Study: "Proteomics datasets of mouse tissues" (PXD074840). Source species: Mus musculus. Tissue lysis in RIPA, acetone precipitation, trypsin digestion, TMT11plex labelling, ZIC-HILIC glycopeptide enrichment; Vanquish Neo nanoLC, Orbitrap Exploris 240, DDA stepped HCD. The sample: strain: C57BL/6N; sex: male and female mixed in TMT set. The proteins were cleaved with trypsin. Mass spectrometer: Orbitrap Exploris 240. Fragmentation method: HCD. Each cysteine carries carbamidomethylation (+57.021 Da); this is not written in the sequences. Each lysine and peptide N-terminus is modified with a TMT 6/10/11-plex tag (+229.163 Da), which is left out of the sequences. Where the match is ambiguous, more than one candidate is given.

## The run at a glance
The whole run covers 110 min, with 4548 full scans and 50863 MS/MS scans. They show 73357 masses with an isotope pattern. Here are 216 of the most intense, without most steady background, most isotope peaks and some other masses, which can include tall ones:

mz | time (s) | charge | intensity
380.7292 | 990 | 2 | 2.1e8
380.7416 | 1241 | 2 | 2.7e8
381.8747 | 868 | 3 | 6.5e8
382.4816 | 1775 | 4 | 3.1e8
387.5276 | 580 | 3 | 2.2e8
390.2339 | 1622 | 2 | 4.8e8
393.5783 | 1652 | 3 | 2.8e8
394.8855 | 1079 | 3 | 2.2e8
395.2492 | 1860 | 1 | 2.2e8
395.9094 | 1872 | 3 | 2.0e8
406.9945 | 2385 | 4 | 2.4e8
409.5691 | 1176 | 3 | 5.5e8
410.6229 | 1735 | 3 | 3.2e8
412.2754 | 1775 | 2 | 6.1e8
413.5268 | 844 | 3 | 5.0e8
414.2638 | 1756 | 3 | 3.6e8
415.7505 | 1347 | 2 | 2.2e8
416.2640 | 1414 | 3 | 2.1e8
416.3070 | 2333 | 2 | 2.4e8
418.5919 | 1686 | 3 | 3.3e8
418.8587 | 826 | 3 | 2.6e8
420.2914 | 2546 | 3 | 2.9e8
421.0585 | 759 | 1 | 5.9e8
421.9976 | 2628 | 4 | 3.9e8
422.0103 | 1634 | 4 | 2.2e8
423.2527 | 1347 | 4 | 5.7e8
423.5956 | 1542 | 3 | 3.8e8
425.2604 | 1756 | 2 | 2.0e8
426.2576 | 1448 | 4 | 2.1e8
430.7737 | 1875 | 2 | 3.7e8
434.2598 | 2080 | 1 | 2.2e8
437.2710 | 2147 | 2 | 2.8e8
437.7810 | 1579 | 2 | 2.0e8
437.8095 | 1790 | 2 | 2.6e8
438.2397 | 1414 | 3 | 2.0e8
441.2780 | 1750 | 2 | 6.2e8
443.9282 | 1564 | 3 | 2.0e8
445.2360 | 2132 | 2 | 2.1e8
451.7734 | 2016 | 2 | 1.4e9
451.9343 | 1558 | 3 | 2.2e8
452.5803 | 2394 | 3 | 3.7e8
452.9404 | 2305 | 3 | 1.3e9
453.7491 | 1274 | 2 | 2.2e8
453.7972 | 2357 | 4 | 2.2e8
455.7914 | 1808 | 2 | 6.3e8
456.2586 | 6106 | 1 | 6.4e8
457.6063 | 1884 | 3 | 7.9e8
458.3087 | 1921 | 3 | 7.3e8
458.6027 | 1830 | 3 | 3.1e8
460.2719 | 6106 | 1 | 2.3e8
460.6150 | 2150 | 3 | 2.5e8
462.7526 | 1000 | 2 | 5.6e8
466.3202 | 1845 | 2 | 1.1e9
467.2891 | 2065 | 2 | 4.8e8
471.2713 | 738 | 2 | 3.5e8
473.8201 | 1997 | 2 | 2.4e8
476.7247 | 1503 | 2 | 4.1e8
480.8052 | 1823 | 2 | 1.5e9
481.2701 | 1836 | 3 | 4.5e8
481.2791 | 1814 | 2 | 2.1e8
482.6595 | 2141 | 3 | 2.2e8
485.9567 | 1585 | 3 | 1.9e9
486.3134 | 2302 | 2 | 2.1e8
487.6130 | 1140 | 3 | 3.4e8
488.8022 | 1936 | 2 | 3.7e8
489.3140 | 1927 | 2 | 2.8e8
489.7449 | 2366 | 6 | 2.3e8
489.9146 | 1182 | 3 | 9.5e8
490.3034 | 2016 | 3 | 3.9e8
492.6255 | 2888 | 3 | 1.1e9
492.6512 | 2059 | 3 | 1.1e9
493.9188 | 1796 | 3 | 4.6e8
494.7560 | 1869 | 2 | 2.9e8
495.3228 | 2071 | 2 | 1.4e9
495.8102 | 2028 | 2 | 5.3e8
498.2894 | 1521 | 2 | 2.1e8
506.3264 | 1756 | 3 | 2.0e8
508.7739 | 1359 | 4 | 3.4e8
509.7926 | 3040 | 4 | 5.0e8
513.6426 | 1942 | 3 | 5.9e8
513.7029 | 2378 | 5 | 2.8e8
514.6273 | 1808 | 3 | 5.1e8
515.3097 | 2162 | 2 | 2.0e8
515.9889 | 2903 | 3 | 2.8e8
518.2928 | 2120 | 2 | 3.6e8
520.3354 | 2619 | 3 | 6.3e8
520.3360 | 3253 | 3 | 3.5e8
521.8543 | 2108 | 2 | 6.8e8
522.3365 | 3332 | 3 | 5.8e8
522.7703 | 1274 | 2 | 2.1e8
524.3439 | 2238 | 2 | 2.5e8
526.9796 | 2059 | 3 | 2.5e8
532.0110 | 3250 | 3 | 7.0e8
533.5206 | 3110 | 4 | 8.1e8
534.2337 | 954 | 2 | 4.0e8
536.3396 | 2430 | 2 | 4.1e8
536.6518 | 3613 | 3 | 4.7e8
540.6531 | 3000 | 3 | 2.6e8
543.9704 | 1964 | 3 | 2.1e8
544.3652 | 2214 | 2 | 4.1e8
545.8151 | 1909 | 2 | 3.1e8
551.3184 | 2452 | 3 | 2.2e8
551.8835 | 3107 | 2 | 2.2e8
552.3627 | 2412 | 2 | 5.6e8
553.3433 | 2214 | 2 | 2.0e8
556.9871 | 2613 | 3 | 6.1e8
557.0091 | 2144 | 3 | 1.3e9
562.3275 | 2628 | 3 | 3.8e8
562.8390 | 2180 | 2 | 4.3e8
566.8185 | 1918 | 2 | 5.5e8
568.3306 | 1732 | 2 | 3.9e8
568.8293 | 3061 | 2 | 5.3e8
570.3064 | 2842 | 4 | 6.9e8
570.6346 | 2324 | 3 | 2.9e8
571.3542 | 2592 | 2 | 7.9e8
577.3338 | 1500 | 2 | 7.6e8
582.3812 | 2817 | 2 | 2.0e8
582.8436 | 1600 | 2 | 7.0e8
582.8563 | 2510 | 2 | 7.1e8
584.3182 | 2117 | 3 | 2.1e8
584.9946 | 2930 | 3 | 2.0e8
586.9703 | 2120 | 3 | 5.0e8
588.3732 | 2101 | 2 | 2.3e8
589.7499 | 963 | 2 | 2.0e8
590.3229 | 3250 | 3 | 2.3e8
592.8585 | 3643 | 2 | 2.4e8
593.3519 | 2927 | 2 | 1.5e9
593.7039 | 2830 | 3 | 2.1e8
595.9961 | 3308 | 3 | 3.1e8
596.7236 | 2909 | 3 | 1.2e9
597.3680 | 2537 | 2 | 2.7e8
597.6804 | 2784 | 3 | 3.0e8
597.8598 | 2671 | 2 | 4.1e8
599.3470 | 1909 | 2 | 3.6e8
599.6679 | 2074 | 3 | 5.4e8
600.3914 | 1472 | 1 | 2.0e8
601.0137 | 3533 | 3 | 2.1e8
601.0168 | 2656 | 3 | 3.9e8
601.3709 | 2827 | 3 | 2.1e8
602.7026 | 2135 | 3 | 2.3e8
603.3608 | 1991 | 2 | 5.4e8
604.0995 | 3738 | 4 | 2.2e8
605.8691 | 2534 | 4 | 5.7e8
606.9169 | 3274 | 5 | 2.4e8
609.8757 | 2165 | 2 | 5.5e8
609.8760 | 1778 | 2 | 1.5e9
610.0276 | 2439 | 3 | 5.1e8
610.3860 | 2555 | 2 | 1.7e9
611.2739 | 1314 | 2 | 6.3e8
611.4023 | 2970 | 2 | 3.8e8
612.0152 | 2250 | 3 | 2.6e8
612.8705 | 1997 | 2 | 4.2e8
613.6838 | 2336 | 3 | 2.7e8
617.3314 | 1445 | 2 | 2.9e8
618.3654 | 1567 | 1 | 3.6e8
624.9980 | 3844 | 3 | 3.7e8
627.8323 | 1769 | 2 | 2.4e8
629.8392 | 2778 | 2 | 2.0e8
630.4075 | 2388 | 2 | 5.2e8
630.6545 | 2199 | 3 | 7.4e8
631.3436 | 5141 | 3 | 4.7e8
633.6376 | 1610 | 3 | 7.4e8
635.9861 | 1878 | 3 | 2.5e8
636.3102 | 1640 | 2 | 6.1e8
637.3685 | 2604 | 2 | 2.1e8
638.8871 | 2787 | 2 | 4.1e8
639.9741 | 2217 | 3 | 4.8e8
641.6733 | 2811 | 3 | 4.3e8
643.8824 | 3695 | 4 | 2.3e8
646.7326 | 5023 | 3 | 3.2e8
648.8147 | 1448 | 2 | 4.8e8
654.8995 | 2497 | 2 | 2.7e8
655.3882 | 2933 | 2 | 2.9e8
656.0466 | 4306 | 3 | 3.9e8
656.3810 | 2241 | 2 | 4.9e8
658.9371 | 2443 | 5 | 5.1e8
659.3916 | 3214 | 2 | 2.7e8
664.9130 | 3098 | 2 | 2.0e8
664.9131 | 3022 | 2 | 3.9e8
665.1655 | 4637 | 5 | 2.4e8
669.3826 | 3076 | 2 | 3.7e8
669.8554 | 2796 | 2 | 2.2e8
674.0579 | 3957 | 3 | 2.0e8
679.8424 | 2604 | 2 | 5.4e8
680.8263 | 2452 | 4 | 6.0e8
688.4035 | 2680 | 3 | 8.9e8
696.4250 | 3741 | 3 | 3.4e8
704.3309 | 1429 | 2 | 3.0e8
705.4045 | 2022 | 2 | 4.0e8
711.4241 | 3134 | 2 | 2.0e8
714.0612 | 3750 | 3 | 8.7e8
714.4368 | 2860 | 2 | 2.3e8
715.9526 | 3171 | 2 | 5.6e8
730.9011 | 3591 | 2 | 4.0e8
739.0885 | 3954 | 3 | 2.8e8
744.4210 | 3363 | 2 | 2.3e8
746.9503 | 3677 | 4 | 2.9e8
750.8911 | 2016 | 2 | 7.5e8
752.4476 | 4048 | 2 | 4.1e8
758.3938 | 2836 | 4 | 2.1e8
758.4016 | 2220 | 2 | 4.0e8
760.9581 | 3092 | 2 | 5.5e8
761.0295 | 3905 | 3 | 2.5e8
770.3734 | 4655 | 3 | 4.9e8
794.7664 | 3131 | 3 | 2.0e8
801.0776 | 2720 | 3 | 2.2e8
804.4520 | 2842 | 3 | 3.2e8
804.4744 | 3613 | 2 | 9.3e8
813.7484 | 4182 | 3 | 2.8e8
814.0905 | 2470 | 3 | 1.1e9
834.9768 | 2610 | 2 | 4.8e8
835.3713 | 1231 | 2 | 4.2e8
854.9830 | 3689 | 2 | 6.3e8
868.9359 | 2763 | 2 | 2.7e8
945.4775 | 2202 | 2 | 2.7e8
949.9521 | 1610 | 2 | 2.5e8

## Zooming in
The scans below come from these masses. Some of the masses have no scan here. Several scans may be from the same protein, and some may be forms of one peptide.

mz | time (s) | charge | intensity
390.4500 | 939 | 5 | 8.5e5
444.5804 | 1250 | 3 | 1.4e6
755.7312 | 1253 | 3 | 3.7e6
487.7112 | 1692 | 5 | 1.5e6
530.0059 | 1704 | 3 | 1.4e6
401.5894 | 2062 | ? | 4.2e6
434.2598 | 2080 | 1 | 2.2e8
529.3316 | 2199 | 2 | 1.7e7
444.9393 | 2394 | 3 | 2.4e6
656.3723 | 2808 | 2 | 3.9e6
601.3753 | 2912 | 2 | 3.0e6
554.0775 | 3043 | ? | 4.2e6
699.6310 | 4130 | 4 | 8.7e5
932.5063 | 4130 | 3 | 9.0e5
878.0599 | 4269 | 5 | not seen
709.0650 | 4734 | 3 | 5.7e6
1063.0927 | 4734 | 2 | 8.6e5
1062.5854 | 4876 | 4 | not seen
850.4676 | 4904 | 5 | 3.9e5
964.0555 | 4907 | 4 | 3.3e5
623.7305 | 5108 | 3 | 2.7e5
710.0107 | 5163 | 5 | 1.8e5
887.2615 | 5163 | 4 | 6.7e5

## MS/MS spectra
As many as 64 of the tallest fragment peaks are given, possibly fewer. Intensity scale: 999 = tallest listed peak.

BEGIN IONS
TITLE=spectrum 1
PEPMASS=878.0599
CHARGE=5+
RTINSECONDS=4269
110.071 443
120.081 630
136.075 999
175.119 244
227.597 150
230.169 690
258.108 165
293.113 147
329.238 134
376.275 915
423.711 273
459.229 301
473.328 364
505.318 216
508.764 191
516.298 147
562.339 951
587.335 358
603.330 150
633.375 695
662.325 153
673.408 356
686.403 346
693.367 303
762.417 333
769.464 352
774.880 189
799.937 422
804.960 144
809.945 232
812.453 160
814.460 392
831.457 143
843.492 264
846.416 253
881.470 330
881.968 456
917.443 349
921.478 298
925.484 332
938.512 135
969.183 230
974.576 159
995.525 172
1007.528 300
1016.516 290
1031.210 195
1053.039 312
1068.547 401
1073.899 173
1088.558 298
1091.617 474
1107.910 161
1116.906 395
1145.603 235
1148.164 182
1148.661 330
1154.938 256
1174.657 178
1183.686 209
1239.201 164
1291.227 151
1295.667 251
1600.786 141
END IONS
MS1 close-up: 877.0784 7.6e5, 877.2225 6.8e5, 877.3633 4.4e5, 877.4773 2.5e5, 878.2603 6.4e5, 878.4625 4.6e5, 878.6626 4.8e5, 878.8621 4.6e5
First choice: VLVSLSAAGRDEGNYLDDALMKQDAQELYEAGEK
Certainty: 0.99
Protein: Annexin A4 (Anxa4, P97429)
Labelled peaks: {"136.075": "immonium Y", "230.169": "whole tag", "258.108": "internal-EAG", "329.238": "b1", "376.275": "y1", "505.318": "y2", "562.339": "y3", "633.375": "y4", "762.417": "y5", "799.937": "b14(2+)", "881.470": "b15(2+)", "881.968": "b15(2+) isotope", "925.484": "y6", "969.183": "b23(3+)", "995.525": "b17(2+)", "1007.528": "b24(3+)", "1031.210": "b25(3+)", "1053.039": "b18(2+)", "1073.899": "b26(3+)", "1088.558": "b19(2+)", "1116.906": "b27(3+)", "1295.667": "y9"}

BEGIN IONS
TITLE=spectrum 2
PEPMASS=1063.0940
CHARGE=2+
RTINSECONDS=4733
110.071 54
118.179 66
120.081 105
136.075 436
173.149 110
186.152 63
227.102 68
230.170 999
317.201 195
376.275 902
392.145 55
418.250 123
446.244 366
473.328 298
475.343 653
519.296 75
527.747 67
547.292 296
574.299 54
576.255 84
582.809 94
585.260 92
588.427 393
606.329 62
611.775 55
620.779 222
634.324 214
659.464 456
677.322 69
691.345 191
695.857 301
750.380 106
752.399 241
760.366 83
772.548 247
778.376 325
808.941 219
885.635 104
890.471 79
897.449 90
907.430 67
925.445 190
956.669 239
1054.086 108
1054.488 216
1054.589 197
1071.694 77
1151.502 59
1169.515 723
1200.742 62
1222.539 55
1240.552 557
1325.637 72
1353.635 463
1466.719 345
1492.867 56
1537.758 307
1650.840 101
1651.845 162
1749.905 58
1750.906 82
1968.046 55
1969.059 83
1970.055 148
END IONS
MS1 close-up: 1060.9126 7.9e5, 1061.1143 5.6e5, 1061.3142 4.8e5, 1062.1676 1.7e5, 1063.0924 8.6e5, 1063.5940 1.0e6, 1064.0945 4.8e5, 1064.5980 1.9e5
First choice: SETSGSFEDALLAIVK
Certainty: 0.99
Protein: Annexin A4 (Anxa4, P97429)
Labelled peaks: {"120.081": "immonium F", "230.170": "whole tag", "317.201": "b1", "376.275": "y1", "392.145": "internal-FED", "418.250": "a2", "446.244": "b2", "475.343": "y2", "519.296": "a3", "547.292": "b3", "588.427": "y3", "606.329": "a4", "634.324": "b4", "659.464": "y4", "691.345": "b5", "750.380": "a6", "760.366": "b6-H2O", "772.548": "y5", "778.376": "b6", "885.635": "y6", "897.449": "a7", "907.430": "b7-H2O", "925.445": "b7", "956.669": "y7", "1054.086": "parent-H2O(2+)", "1054.488": "b8", "1054.589": "parent-H2O(2+) isotope", "1071.694": "y8", "1151.502": "b9-H2O", "1169.515": "b9", "1200.742": "y9", "1222.539": "b10-H2O", "1240.552": "b10", "1325.637": "a11", "1353.635": "b11", "1466.719": "b12", "1537.758": "b13", "1650.840": "b14", "1651.845": "b14 isotope", "1749.905": "b15", "1750.906": "b15 isotope"}

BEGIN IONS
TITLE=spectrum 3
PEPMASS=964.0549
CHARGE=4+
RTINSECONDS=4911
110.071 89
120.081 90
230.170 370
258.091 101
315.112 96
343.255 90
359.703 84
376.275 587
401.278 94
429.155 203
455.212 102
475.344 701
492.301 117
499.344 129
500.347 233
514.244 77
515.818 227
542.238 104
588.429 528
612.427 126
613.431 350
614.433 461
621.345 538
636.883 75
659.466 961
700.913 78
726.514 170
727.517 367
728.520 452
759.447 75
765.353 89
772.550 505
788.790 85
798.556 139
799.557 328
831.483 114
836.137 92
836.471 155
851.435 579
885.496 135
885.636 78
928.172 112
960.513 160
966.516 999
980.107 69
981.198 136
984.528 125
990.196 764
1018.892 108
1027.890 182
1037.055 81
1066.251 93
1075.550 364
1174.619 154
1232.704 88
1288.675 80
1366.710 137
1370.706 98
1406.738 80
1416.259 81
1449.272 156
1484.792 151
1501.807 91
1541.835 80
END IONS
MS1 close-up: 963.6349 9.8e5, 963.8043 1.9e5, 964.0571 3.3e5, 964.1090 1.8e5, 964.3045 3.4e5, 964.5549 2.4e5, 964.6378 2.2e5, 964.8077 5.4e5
Against scan 2, this peptide measures about 1728.02 Da heavier. Shared peaks include that scan's y1, y2, y3, y4, y5 and y6.
First choice: ISQKDIEQSIKSETSGSFEDALLAIVK
Certainty: 0.99
Protein: Annexin A4 (Anxa4, P97429)
Labelled peaks: {"120.081": "immonium F", "230.170": "whole tag", "343.255": "b1", "376.275": "y1", "475.344": "y2", "515.818": "b5(2+)", "588.429": "y3", "636.883": "b7(2+)", "659.466": "y4", "700.913": "b8(2+)", "772.550": "y5", "836.137": "b17(3+)", "836.471": "b17(3+) isotope", "885.636": "y6", "928.172": "b19(3+)", "966.516": "b20(3+)", "990.196": "b21(3+)", "1027.890": "b22(3+)", "1449.272": "b20(2+)", "1484.792": "b21(2+)"}

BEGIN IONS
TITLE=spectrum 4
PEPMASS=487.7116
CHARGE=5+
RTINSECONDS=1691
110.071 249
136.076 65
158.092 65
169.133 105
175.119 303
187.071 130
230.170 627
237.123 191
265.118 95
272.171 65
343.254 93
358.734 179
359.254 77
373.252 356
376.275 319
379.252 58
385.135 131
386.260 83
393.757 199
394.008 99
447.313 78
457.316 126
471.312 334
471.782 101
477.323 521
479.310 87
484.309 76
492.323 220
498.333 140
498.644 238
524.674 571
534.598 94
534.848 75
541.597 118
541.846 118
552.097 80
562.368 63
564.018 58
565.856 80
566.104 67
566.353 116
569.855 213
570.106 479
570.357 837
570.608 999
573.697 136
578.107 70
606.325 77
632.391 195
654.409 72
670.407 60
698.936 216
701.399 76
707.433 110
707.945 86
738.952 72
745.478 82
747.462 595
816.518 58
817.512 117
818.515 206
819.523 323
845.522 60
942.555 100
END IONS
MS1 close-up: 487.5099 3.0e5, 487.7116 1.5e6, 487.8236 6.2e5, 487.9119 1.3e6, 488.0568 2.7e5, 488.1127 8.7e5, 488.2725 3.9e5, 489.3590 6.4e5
First choice: SAKPVPPKPESKPR
Certainty: 0.99
Protein: Isoform 2 of High mobility group nucleosome-binding domain-containing protein 3 (Hmgn3, Q9DCB1-2) (or a close relative)
Labelled peaks: {"158.092": "y1-NH3", "175.119": "y1", "230.170": "whole tag", "272.171": "y2", "358.734": "y4(2+)", "373.252": "b3(2+)", "471.312": "b5(2+)", "471.782": "y6(2+)", "484.309": "parent-NH3(5+)", "498.333": "b8(3+)", "498.644": "y9(3+)", "564.018": "y11(3+)", "573.697": "b10(3+)", "698.936": "y8(2+)", "738.952": "y9-NH3(2+)", "747.462": "y9(2+)", "845.522": "y11(2+)", "942.555": "y6"}

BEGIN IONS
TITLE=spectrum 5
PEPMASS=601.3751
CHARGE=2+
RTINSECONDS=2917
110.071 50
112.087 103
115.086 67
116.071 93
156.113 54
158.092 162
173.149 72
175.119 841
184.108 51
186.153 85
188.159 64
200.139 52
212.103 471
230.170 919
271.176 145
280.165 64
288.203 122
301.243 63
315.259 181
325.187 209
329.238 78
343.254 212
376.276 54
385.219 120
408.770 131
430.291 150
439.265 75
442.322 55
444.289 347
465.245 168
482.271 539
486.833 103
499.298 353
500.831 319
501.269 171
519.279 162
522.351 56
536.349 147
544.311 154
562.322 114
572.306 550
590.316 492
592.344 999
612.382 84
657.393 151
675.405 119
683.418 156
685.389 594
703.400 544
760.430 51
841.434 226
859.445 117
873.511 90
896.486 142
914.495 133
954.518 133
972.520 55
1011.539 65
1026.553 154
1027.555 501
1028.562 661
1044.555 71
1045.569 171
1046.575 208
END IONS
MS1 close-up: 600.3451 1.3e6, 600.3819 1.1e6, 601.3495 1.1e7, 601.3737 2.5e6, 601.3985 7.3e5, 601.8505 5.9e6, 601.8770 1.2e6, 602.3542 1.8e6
First choice: VLVSLSAAGR
Certainty: 0.90
Protein: Annexin A4 (Anxa4, P97429)
Labelled peaks: {"112.087": "immonium R-NH3", "158.092": "y1-NH3", "175.119": "y1", "230.170": "whole tag", "301.243": "a1", "329.238": "b1", "442.322": "b2", "760.430": "y8", "873.511": "y9"}

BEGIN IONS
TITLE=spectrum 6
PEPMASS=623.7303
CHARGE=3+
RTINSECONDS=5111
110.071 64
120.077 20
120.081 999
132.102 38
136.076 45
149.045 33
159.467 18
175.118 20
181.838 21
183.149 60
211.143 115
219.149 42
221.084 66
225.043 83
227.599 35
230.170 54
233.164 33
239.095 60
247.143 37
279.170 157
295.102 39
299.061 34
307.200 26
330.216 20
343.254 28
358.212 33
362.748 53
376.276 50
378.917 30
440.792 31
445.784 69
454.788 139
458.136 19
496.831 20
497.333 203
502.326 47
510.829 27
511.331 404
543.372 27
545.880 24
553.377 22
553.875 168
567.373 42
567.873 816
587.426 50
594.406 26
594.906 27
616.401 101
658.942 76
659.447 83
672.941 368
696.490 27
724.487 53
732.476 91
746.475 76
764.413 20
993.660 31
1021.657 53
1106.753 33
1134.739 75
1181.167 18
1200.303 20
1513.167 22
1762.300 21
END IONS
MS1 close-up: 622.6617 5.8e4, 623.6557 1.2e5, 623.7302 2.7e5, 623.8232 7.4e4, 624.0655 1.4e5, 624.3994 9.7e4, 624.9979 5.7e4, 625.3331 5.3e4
First choice: KHPSLIPLFVFI
Certainty: 0.99
Protein: Cytochrome c oxidase subunit NDUFA4 (Ndufa4, Q62425)
Labelled peaks: {"110.071": "immonium H", "120.081": "immonium F", "132.102": "y1", "183.149": "internal-IP-CO", "211.143": "internal-IP", "219.149": "internal-FV-CO", "230.170": "whole tag", "247.143": "internal-FV", "279.170": "y2", "358.212": "internal-PLF", "362.748": "b2(2+)", "445.784": "b4-H2O(2+)", "454.788": "b4(2+)", "502.326": "b5-H2O(2+)", "511.331": "b5(2+)", "567.873": "b6(2+)", "587.426": "b1", "616.401": "b7(2+)", "672.941": "b8(2+)", "696.490": "a2", "724.487": "b2", "746.475": "b9(2+)", "993.660": "a5", "1021.657": "b5", "1134.739": "b6"}

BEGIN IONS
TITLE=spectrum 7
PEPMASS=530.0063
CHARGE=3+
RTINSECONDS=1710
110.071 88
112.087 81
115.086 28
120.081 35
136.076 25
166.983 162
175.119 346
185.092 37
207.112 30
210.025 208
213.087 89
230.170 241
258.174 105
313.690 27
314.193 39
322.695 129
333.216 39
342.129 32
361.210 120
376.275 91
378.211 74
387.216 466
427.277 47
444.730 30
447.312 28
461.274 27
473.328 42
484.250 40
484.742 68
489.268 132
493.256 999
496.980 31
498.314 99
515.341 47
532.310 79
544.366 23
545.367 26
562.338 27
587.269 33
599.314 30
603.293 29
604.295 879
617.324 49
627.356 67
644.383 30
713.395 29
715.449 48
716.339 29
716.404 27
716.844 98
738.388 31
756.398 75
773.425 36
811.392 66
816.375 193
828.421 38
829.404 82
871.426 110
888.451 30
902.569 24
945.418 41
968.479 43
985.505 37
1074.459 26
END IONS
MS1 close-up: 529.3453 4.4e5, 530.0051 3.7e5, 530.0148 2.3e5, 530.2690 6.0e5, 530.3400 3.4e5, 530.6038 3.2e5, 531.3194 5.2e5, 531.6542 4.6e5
First choice: VVSEGGKPK
Certainty: 0.65
Protein: Heat shock-related 70 kDa protein 2 (Hspa2, P17156), if the peptide is right
Labelled peaks: {"230.170": "whole tag", "376.275": "y1", "473.328": "y2", "515.341": "b3", "644.383": "b4"}

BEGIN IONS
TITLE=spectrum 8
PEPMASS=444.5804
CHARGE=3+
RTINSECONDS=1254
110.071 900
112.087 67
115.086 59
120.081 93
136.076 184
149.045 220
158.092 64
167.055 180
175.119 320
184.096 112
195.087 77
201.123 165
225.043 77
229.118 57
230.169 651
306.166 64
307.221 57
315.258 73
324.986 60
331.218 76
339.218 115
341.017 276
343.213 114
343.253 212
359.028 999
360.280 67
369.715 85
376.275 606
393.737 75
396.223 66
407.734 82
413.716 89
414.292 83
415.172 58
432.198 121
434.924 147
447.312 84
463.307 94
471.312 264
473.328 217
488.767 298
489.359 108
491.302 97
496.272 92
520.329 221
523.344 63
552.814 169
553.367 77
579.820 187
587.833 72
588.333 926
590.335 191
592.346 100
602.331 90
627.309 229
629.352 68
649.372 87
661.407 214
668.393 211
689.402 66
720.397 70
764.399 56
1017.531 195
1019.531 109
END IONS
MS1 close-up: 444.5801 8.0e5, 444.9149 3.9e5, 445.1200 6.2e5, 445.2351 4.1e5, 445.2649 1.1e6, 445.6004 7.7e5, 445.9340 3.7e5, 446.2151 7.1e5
First choice: IQPHSTTYR
Certainty: 0.95
Protein: Coagulation factor XIII B chain (F13b, Q07968)
Labelled peaks: {"110.071": "immonium H", "112.087": "immonium R-NH3", "136.076": "immonium Y", "158.092": "y1-NH3", "175.119": "y1", "230.169": "whole tag", "315.258": "a1", "343.253": "b1", "471.312": "b2", "488.767": "b7-H2O(2+)", "627.309": "y5"}

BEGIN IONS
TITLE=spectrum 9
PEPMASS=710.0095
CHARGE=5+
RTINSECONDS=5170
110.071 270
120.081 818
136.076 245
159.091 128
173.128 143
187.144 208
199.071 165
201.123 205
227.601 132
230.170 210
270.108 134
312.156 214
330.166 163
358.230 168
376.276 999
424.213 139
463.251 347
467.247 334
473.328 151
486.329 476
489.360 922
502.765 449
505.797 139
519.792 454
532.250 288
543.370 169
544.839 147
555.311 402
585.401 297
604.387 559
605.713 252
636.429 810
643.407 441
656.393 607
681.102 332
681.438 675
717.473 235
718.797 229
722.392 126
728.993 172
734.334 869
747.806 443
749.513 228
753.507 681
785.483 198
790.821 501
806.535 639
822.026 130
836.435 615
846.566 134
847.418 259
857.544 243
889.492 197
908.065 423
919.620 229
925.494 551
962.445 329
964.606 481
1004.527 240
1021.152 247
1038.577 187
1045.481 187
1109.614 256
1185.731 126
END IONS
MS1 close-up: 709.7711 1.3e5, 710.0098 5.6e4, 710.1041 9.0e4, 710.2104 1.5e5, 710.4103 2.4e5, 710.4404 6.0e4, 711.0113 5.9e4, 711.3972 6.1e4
First choice: QTCDLDTLESLLLTAADRPKPLLFK
Certainty: 0.95
Protein: UDP-glucose:glycoprotein glucosyltransferase 1 (Uggt1, Q6P5E4)
Labelled peaks: {"120.081": "immonium F", "173.128": "internal-SL-CO", "201.123": "internal-SL", "230.170": "whole tag", "312.156": "internal-LDT-H2O", "330.166": "internal-LDT", "358.230": "b1", "376.276": "y1", "486.329": "y8(3+)", "605.713": "y12(3+)", "636.429": "y3", "643.407": "y13(3+)", "681.102": "y14(3+)", "681.438": "y14(3+) isotope", "718.797": "y15(3+)", "728.993": "y8(2+)", "734.334": "b4", "747.806": "y16(3+)", "749.513": "y4", "790.821": "y17(3+)", "822.026": "y10(2+)", "846.566": "y5", "847.418": "b5", "857.544": "y11(2+)", "908.065": "y12(2+)", "962.445": "b6", "964.606": "y13(2+)", "1021.152": "y14(2+)", "1045.481": "b7-H2O", "1185.731": "y17(2+)"}
Further peaks fit a co-eluting peptide: AVQQPDGLAVLGIFLK (3+), giving y2 489.360, b4 656.393, y5 806.535, y6 919.620, b7 925.494, b8 1038.577, b9 1109.614

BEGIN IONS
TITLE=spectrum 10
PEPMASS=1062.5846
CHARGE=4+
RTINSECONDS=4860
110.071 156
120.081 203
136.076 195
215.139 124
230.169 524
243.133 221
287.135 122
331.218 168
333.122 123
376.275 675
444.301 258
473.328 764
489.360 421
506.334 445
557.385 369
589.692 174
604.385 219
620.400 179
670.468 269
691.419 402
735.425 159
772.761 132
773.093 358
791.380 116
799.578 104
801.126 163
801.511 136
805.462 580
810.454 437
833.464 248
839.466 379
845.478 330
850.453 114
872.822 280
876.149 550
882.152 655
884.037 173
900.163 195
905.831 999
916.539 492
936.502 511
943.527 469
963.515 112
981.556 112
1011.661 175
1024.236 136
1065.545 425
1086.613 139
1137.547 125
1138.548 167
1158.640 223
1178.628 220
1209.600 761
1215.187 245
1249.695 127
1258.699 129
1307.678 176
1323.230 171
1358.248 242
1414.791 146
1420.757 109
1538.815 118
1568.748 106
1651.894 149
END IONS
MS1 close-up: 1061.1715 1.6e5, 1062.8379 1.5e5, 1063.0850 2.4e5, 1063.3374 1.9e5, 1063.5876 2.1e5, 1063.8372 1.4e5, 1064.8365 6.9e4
First choice: IVKPNGEKPDEFESGISQALLELEMNSDLK
Certainty: 0.90
Protein: Small ribosomal subunit protein eS7 (Rps7, P62082)
Labelled peaks: {"120.081": "immonium F", "230.169": "whole tag", "287.135": "internal-SQA", "333.122": "internal-MNS", "376.275": "y1", "489.360": "y2", "604.385": "y3", "691.419": "y4", "799.578": "b3", "805.462": "y5", "936.502": "y6", "1065.545": "y7", "1178.628": "y8", "1249.695": "b17-NH3(2+)", "1307.678": "y9", "1420.757": "y10"}

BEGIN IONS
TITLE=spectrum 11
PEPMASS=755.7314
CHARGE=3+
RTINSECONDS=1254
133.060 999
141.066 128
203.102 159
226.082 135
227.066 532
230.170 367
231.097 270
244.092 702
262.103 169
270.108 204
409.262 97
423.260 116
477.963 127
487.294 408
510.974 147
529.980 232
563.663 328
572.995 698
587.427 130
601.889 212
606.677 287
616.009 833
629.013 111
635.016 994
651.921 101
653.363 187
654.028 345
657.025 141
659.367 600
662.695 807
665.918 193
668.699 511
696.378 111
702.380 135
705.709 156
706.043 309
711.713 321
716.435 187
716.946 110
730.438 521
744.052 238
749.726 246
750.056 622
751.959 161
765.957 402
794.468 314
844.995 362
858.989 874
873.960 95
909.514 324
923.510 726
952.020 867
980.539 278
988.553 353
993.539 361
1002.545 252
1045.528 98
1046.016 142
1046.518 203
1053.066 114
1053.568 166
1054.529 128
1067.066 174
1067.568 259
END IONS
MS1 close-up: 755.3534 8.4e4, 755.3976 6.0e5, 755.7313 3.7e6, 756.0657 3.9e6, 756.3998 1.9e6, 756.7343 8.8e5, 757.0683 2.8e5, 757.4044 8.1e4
First choice: KEEKQEAGEEGTEN
Certainty: 0.99
Protein: Isoform 2 of High mobility group nucleosome-binding domain-containing protein 3 (Hmgn3, Q9DCB1-2)
Labelled peaks: {"133.060": "y1", "230.170": "whole tag", "244.092": "y2-H2O", "262.103": "y2", "423.260": "b3(2+)", "587.427": "b1", "601.889": "b4(2+)", "665.918": "b5(2+)", "730.438": "b6(2+)", "749.726": "parent-H2O(3+)", "750.056": "parent-NH3(3+)", "765.957": "b7(2+)", "794.468": "b8(2+)", "858.989": "b9(2+)", "923.510": "b10(2+)", "952.020": "b11(2+)", "993.539": "b12-H2O(2+)", "1002.545": "b12(2+)", "1067.066": "b13(2+)", "1067.568": "b13(2+) isotope"}

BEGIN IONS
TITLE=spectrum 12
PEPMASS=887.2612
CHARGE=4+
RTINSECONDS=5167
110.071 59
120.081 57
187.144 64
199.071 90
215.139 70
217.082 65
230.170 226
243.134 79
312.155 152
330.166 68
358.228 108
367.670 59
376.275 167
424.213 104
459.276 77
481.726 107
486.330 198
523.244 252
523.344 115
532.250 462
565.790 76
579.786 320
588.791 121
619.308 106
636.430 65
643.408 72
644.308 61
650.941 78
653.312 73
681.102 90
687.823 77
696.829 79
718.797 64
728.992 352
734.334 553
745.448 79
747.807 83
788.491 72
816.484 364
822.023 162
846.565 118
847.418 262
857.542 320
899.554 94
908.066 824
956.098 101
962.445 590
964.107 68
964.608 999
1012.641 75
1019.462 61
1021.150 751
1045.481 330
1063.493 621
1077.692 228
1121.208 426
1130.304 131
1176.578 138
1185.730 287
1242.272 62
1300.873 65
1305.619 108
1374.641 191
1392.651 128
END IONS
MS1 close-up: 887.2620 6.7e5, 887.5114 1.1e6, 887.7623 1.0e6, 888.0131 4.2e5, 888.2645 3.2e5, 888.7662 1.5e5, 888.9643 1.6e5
The same neutral mass as scan 9, at another charge and at about the same time. The peaks in common include that scan's y12(2+), y13(2+), y13(3+), y14(2+), y14(3+), y15(3+), y16(3+) and y17(2+).
First choice: QTCDLDTLESLLLTAADRPKPLLFK
Certainty: 0.99
Protein: UDP-glucose:glycoprotein glucosyltransferase 1 (Uggt1, Q6P5E4)
Labelled peaks: {"120.081": "immonium F", "187.144": "internal-TL-CO", "199.071": "internal-DT-H2O", "215.139": "internal-TL", "217.082": "internal-DT", "230.170": "whole tag", "243.134": "internal-LE", "312.155": "internal-LDT-H2O", "330.166": "internal-LDT", "358.228": "b1", "376.275": "y1", "459.276": "b2", "486.330": "y8(3+)", "523.344": "y2", "619.308": "b3", "636.430": "y3", "643.408": "y13(3+)", "650.941": "y7(2+)", "681.102": "y14(3+)", "718.797": "y15(3+)", "728.992": "y8(2+)", "734.334": "b4", "747.807": "y16(3+)", "822.023": "y10(2+)", "846.565": "y5", "847.418": "b5", "857.542": "y11(2+)", "899.554": "y12-NH3(2+)", "908.066": "y12(2+)", "956.098": "y13-NH3(2+)", "962.445": "b6", "964.608": "y13(2+)", "1012.641": "y14-NH3(2+)", "1021.150": "y14(2+)", "1045.481": "b7-H2O", "1063.493": "b7", "1077.692": "y15(2+)", "1121.208": "y16(2+)", "1176.578": "b8", "1185.730": "y17(2+)", "1242.272": "y18(2+)", "1300.873": "y7", "1305.619": "b9", "1374.641": "b10-H2O", "1392.651": "b10"}

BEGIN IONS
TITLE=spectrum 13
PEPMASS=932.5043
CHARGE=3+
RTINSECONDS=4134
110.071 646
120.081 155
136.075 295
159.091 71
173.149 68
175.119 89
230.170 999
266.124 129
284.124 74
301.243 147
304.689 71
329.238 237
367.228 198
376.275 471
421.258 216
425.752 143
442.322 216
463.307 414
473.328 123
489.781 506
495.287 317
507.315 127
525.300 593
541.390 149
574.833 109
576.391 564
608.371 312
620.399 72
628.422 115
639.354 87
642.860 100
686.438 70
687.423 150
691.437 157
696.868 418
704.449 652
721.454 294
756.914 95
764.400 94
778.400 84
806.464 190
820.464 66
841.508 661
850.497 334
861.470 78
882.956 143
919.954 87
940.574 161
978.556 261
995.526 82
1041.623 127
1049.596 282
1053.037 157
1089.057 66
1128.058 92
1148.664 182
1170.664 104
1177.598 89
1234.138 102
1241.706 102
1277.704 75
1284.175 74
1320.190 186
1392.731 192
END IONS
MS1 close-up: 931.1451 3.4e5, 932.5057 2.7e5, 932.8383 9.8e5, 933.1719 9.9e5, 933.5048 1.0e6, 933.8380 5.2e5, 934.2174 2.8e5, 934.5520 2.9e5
Compared with scan 1, this peptide measures about 1590.77 Da lighter. The peaks in common include that scan's b1, b17(2+), b18(2+) and y1.
First choice: VLVSLSAAGRDEGNYLDDALMK
Certainty: 0.90
Protein: Annexin A4 (Anxa4, P97429)
Labelled peaks: {"136.075": "immonium Y", "230.170": "whole tag", "301.243": "a1", "329.238": "b1", "376.275": "y1", "442.322": "b2", "507.315": "y2", "541.390": "b3", "620.399": "y3", "628.422": "b4", "691.437": "y4", "806.464": "y5", "995.526": "b17(2+)", "1053.037": "b18(2+)", "1128.058": "y19(2+)", "1177.598": "y20(2+)", "1234.138": "y21(2+)"}

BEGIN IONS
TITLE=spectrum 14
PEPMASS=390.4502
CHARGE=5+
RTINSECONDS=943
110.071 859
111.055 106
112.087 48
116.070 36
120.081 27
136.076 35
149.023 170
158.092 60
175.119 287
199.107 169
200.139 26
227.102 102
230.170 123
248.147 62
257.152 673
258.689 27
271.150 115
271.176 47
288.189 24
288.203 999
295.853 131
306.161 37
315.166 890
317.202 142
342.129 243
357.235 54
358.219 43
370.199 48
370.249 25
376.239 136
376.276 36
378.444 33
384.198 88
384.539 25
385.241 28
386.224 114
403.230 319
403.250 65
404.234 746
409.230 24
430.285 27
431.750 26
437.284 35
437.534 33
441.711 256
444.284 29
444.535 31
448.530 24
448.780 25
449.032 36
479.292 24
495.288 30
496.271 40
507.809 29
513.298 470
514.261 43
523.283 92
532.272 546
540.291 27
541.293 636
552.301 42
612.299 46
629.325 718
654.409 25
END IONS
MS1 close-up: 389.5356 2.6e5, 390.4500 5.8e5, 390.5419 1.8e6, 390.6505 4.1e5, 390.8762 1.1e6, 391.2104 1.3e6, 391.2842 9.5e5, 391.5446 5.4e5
First choice: unidentified

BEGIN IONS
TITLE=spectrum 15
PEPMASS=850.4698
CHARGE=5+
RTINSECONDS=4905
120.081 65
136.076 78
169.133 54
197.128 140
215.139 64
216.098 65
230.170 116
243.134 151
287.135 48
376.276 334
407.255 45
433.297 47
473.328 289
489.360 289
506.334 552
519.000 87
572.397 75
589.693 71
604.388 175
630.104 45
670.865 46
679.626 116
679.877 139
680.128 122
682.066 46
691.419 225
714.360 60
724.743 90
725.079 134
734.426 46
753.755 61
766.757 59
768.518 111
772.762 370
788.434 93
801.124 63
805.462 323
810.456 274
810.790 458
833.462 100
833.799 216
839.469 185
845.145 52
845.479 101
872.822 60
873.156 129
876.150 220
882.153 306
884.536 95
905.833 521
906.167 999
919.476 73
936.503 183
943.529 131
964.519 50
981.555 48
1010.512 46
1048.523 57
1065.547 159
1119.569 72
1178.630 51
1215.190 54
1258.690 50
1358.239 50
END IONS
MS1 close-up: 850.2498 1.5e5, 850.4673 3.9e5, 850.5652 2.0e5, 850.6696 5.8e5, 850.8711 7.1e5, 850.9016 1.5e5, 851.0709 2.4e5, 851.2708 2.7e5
Compared with scan 10, this peptide measures about 1.00 Da heavier. Recurring here: that scan's y1, y2, y3, y4, y5, y6, y7 and y8.
First choice: IVKPN(+0.98)GEKPDEFESGISQALLELEMNSDLK
Certainty: 0.95
Protein: Small ribosomal subunit protein eS7 (Rps7, P62082)
Labelled peaks: {"120.081": "immonium F", "215.139": "internal-LE-CO", "216.098": "internal-SQ", "230.170": "whole tag", "243.134": "internal-LE", "287.135": "internal-SQA", "376.276": "y1", "489.360": "y2", "506.334": "b5(2+)", "519.000": "b8(3+)", "589.693": "b10(3+)", "604.388": "y3", "691.419": "y4", "724.743": "b13(3+)", "725.079": "b13(3+) isotope", "753.755": "b14(3+)", "772.762": "b15(3+)", "788.434": "y5-NH3", "805.462": "y5", "810.456": "b16(3+)", "810.790": "b16(3+) isotope", "839.469": "b17(3+)", "882.153": "b18(3+)", "905.833": "b19(3+)", "906.167": "b19(3+) isotope", "919.476": "y6-NH3", "936.503": "y6", "943.529": "b20(3+)", "1048.523": "y7-NH3", "1065.547": "y7", "1178.630": "y8", "1215.190": "b16(2+)", "1258.690": "b17(2+)", "1358.239": "b19(2+)"}

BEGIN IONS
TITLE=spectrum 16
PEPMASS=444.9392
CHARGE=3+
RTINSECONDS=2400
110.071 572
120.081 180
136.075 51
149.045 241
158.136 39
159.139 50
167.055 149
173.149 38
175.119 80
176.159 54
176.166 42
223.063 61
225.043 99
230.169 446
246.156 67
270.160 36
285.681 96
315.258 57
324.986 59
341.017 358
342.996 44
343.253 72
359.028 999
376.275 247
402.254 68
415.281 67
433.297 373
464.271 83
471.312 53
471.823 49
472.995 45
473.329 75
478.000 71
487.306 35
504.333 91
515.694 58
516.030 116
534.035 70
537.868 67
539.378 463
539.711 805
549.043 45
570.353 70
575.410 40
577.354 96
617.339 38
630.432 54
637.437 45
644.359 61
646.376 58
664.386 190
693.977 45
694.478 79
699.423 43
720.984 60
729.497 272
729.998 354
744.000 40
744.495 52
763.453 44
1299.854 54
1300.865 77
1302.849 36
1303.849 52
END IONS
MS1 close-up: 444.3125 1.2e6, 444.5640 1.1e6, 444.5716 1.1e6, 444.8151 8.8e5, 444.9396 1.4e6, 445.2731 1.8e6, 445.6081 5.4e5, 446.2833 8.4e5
First choice: SFLSVHGK
Certainty: 0.99
Protein: UDP-glucose:glycoprotein glucosyltransferase 1 (Uggt1, Q6P5E4)
Labelled peaks: {"110.071": "immonium H", "120.081": "immonium F", "230.169": "whole tag", "285.681": "y3(2+)", "376.275": "y1", "433.297": "y2", "464.271": "b2", "570.353": "y3", "577.354": "b3", "646.376": "b4-H2O", "664.386": "b4", "763.453": "b5"}

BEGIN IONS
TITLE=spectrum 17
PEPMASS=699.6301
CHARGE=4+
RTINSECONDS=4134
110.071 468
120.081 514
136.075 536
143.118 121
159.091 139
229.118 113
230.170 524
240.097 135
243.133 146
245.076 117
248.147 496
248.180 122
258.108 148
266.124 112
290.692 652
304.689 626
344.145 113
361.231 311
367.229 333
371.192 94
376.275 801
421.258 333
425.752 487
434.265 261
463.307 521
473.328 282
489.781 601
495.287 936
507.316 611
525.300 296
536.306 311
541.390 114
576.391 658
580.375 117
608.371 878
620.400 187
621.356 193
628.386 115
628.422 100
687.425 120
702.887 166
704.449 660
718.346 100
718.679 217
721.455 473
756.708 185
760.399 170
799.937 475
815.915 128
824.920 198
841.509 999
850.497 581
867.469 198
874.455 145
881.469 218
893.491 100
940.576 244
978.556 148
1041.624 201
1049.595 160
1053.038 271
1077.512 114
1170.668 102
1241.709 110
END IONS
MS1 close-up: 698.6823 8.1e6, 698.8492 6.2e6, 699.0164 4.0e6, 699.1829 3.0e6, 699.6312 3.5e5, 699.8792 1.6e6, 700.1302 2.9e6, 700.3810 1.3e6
Same neutral mass as scan 13, at another charge and at about the same time. Recurring here: scan 13's b3, b4, b18(2+), y1, y2 and y3.
First choice: VLVSLSAAGRDEGNYLDDALMK
Certainty: 0.90
Protein: Annexin A4 (Anxa4, P97429)
Labelled peaks: {"136.075": "immonium Y", "230.170": "whole tag", "376.275": "y1", "507.316": "y2", "541.390": "b3", "620.400": "y3", "628.422": "b4", "799.937": "b14(2+)", "881.469": "b15(2+)", "1053.038": "b18(2+)"}

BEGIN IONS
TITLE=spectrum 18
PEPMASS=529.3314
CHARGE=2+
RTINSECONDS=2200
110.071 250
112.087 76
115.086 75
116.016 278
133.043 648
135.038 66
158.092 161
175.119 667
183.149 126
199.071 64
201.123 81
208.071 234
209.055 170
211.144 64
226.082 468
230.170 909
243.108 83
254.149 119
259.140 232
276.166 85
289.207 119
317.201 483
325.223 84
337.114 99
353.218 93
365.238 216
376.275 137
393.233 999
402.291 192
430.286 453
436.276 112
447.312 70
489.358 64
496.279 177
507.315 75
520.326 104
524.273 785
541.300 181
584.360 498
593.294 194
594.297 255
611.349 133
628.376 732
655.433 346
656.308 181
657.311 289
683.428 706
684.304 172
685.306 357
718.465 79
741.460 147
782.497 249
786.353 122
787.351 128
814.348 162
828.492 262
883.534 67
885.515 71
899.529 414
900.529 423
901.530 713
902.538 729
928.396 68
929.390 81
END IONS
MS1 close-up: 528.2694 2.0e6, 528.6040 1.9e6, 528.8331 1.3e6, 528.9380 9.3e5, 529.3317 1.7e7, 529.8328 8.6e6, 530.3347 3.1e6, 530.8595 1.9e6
First choice: SLPGVVTR
Certainty: 0.99
Protein: Isocitrate dehydrogenase [NAD] subunit gamma 1, mitochondrial (Idh3g, P70404)
Labelled peaks: {"112.087": "immonium R-NH3", "158.092": "y1-NH3", "175.119": "y1", "230.170": "whole tag", "254.149": "internal-PGV", "259.140": "y2-NH3", "276.166": "y2", "289.207": "a1", "317.201": "b1", "353.218": "internal-PGVV", "402.291": "a2", "430.286": "b2", "520.326": "parent-H2O(2+)", "584.360": "b4", "611.349": "y6-NH3", "628.376": "y6", "655.433": "a5", "683.428": "b5", "741.460": "y7", "782.497": "b6"}

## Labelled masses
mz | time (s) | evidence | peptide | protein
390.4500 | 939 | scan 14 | unknown | -
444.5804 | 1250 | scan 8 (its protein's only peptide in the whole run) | IQPHSTTYR | F13b (rests on one peptide)
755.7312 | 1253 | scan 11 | KEEKQEAGEEGTEN | Hmgn3
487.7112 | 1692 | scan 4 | SAKPVPPKPESKPR | Hmgn3 (or a close relative)
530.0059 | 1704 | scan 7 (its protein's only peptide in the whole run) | VVSEGGKPK (uncertain) | Hspa2, if the peptide is right (rests on one peptide)
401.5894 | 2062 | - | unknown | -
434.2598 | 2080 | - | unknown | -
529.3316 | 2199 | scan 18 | SLPGVVTR | Idh3g
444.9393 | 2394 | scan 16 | SFLSVHGK | Uggt1
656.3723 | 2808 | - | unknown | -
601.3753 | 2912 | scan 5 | VLVSLSAAGR | Anxa4
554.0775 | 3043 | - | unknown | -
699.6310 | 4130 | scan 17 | VLVSLSAAGRDEGNYLDDALMK | Anxa4
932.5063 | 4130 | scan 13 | VLVSLSAAGRDEGNYLDDALMK | Anxa4
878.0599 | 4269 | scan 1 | VLVSLSAAGRDEGNYLDDALMKQDAQELYEAGEK | Anxa4
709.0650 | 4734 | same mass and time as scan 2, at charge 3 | SETSGSFEDALLAIVK | Anxa4
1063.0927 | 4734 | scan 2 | SETSGSFEDALLAIVK | Anxa4
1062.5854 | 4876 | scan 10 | IVKPNGEKPDEFESGISQALLELEMNSDLK | Rps7
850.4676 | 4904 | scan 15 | IVKPN(+0.98)GEKPDEFESGISQALLELEMNSDLK | Rps7
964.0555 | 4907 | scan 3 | ISQKDIEQSIKSETSGSFEDALLAIVK | Anxa4
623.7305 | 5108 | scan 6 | KHPSLIPLFVFI | Ndufa4
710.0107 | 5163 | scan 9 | QTCDLDTLESLLLTAADRPKPLLFK | Uggt1
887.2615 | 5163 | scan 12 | QTCDLDTLESLLLTAADRPKPLLFK | Uggt1

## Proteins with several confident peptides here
- Scans 1, 2, 3, 5, 13 and 17: 5 peptides of Annexin A4 (Anxa4, P97429). These scans cover residues 151-184 and 215-241 of its 319 residues.
- Scans 4 and 11: 2 peptides of Isoform 2 of High mobility group nucleosome-binding domain-containing protein 3 (Hmgn3, Q9DCB1-2). These scans cover residues 31-44 and 64-77 of its 77 residues. 1 of the peptides could also come from a close relative.
- Scans 9, 12 and 16: 2 peptides of UDP-glucose:glycoprotein glucosyltransferase 1 (Uggt1, Q6P5E4). These scans cover residues 149-181 of its 1551 residues.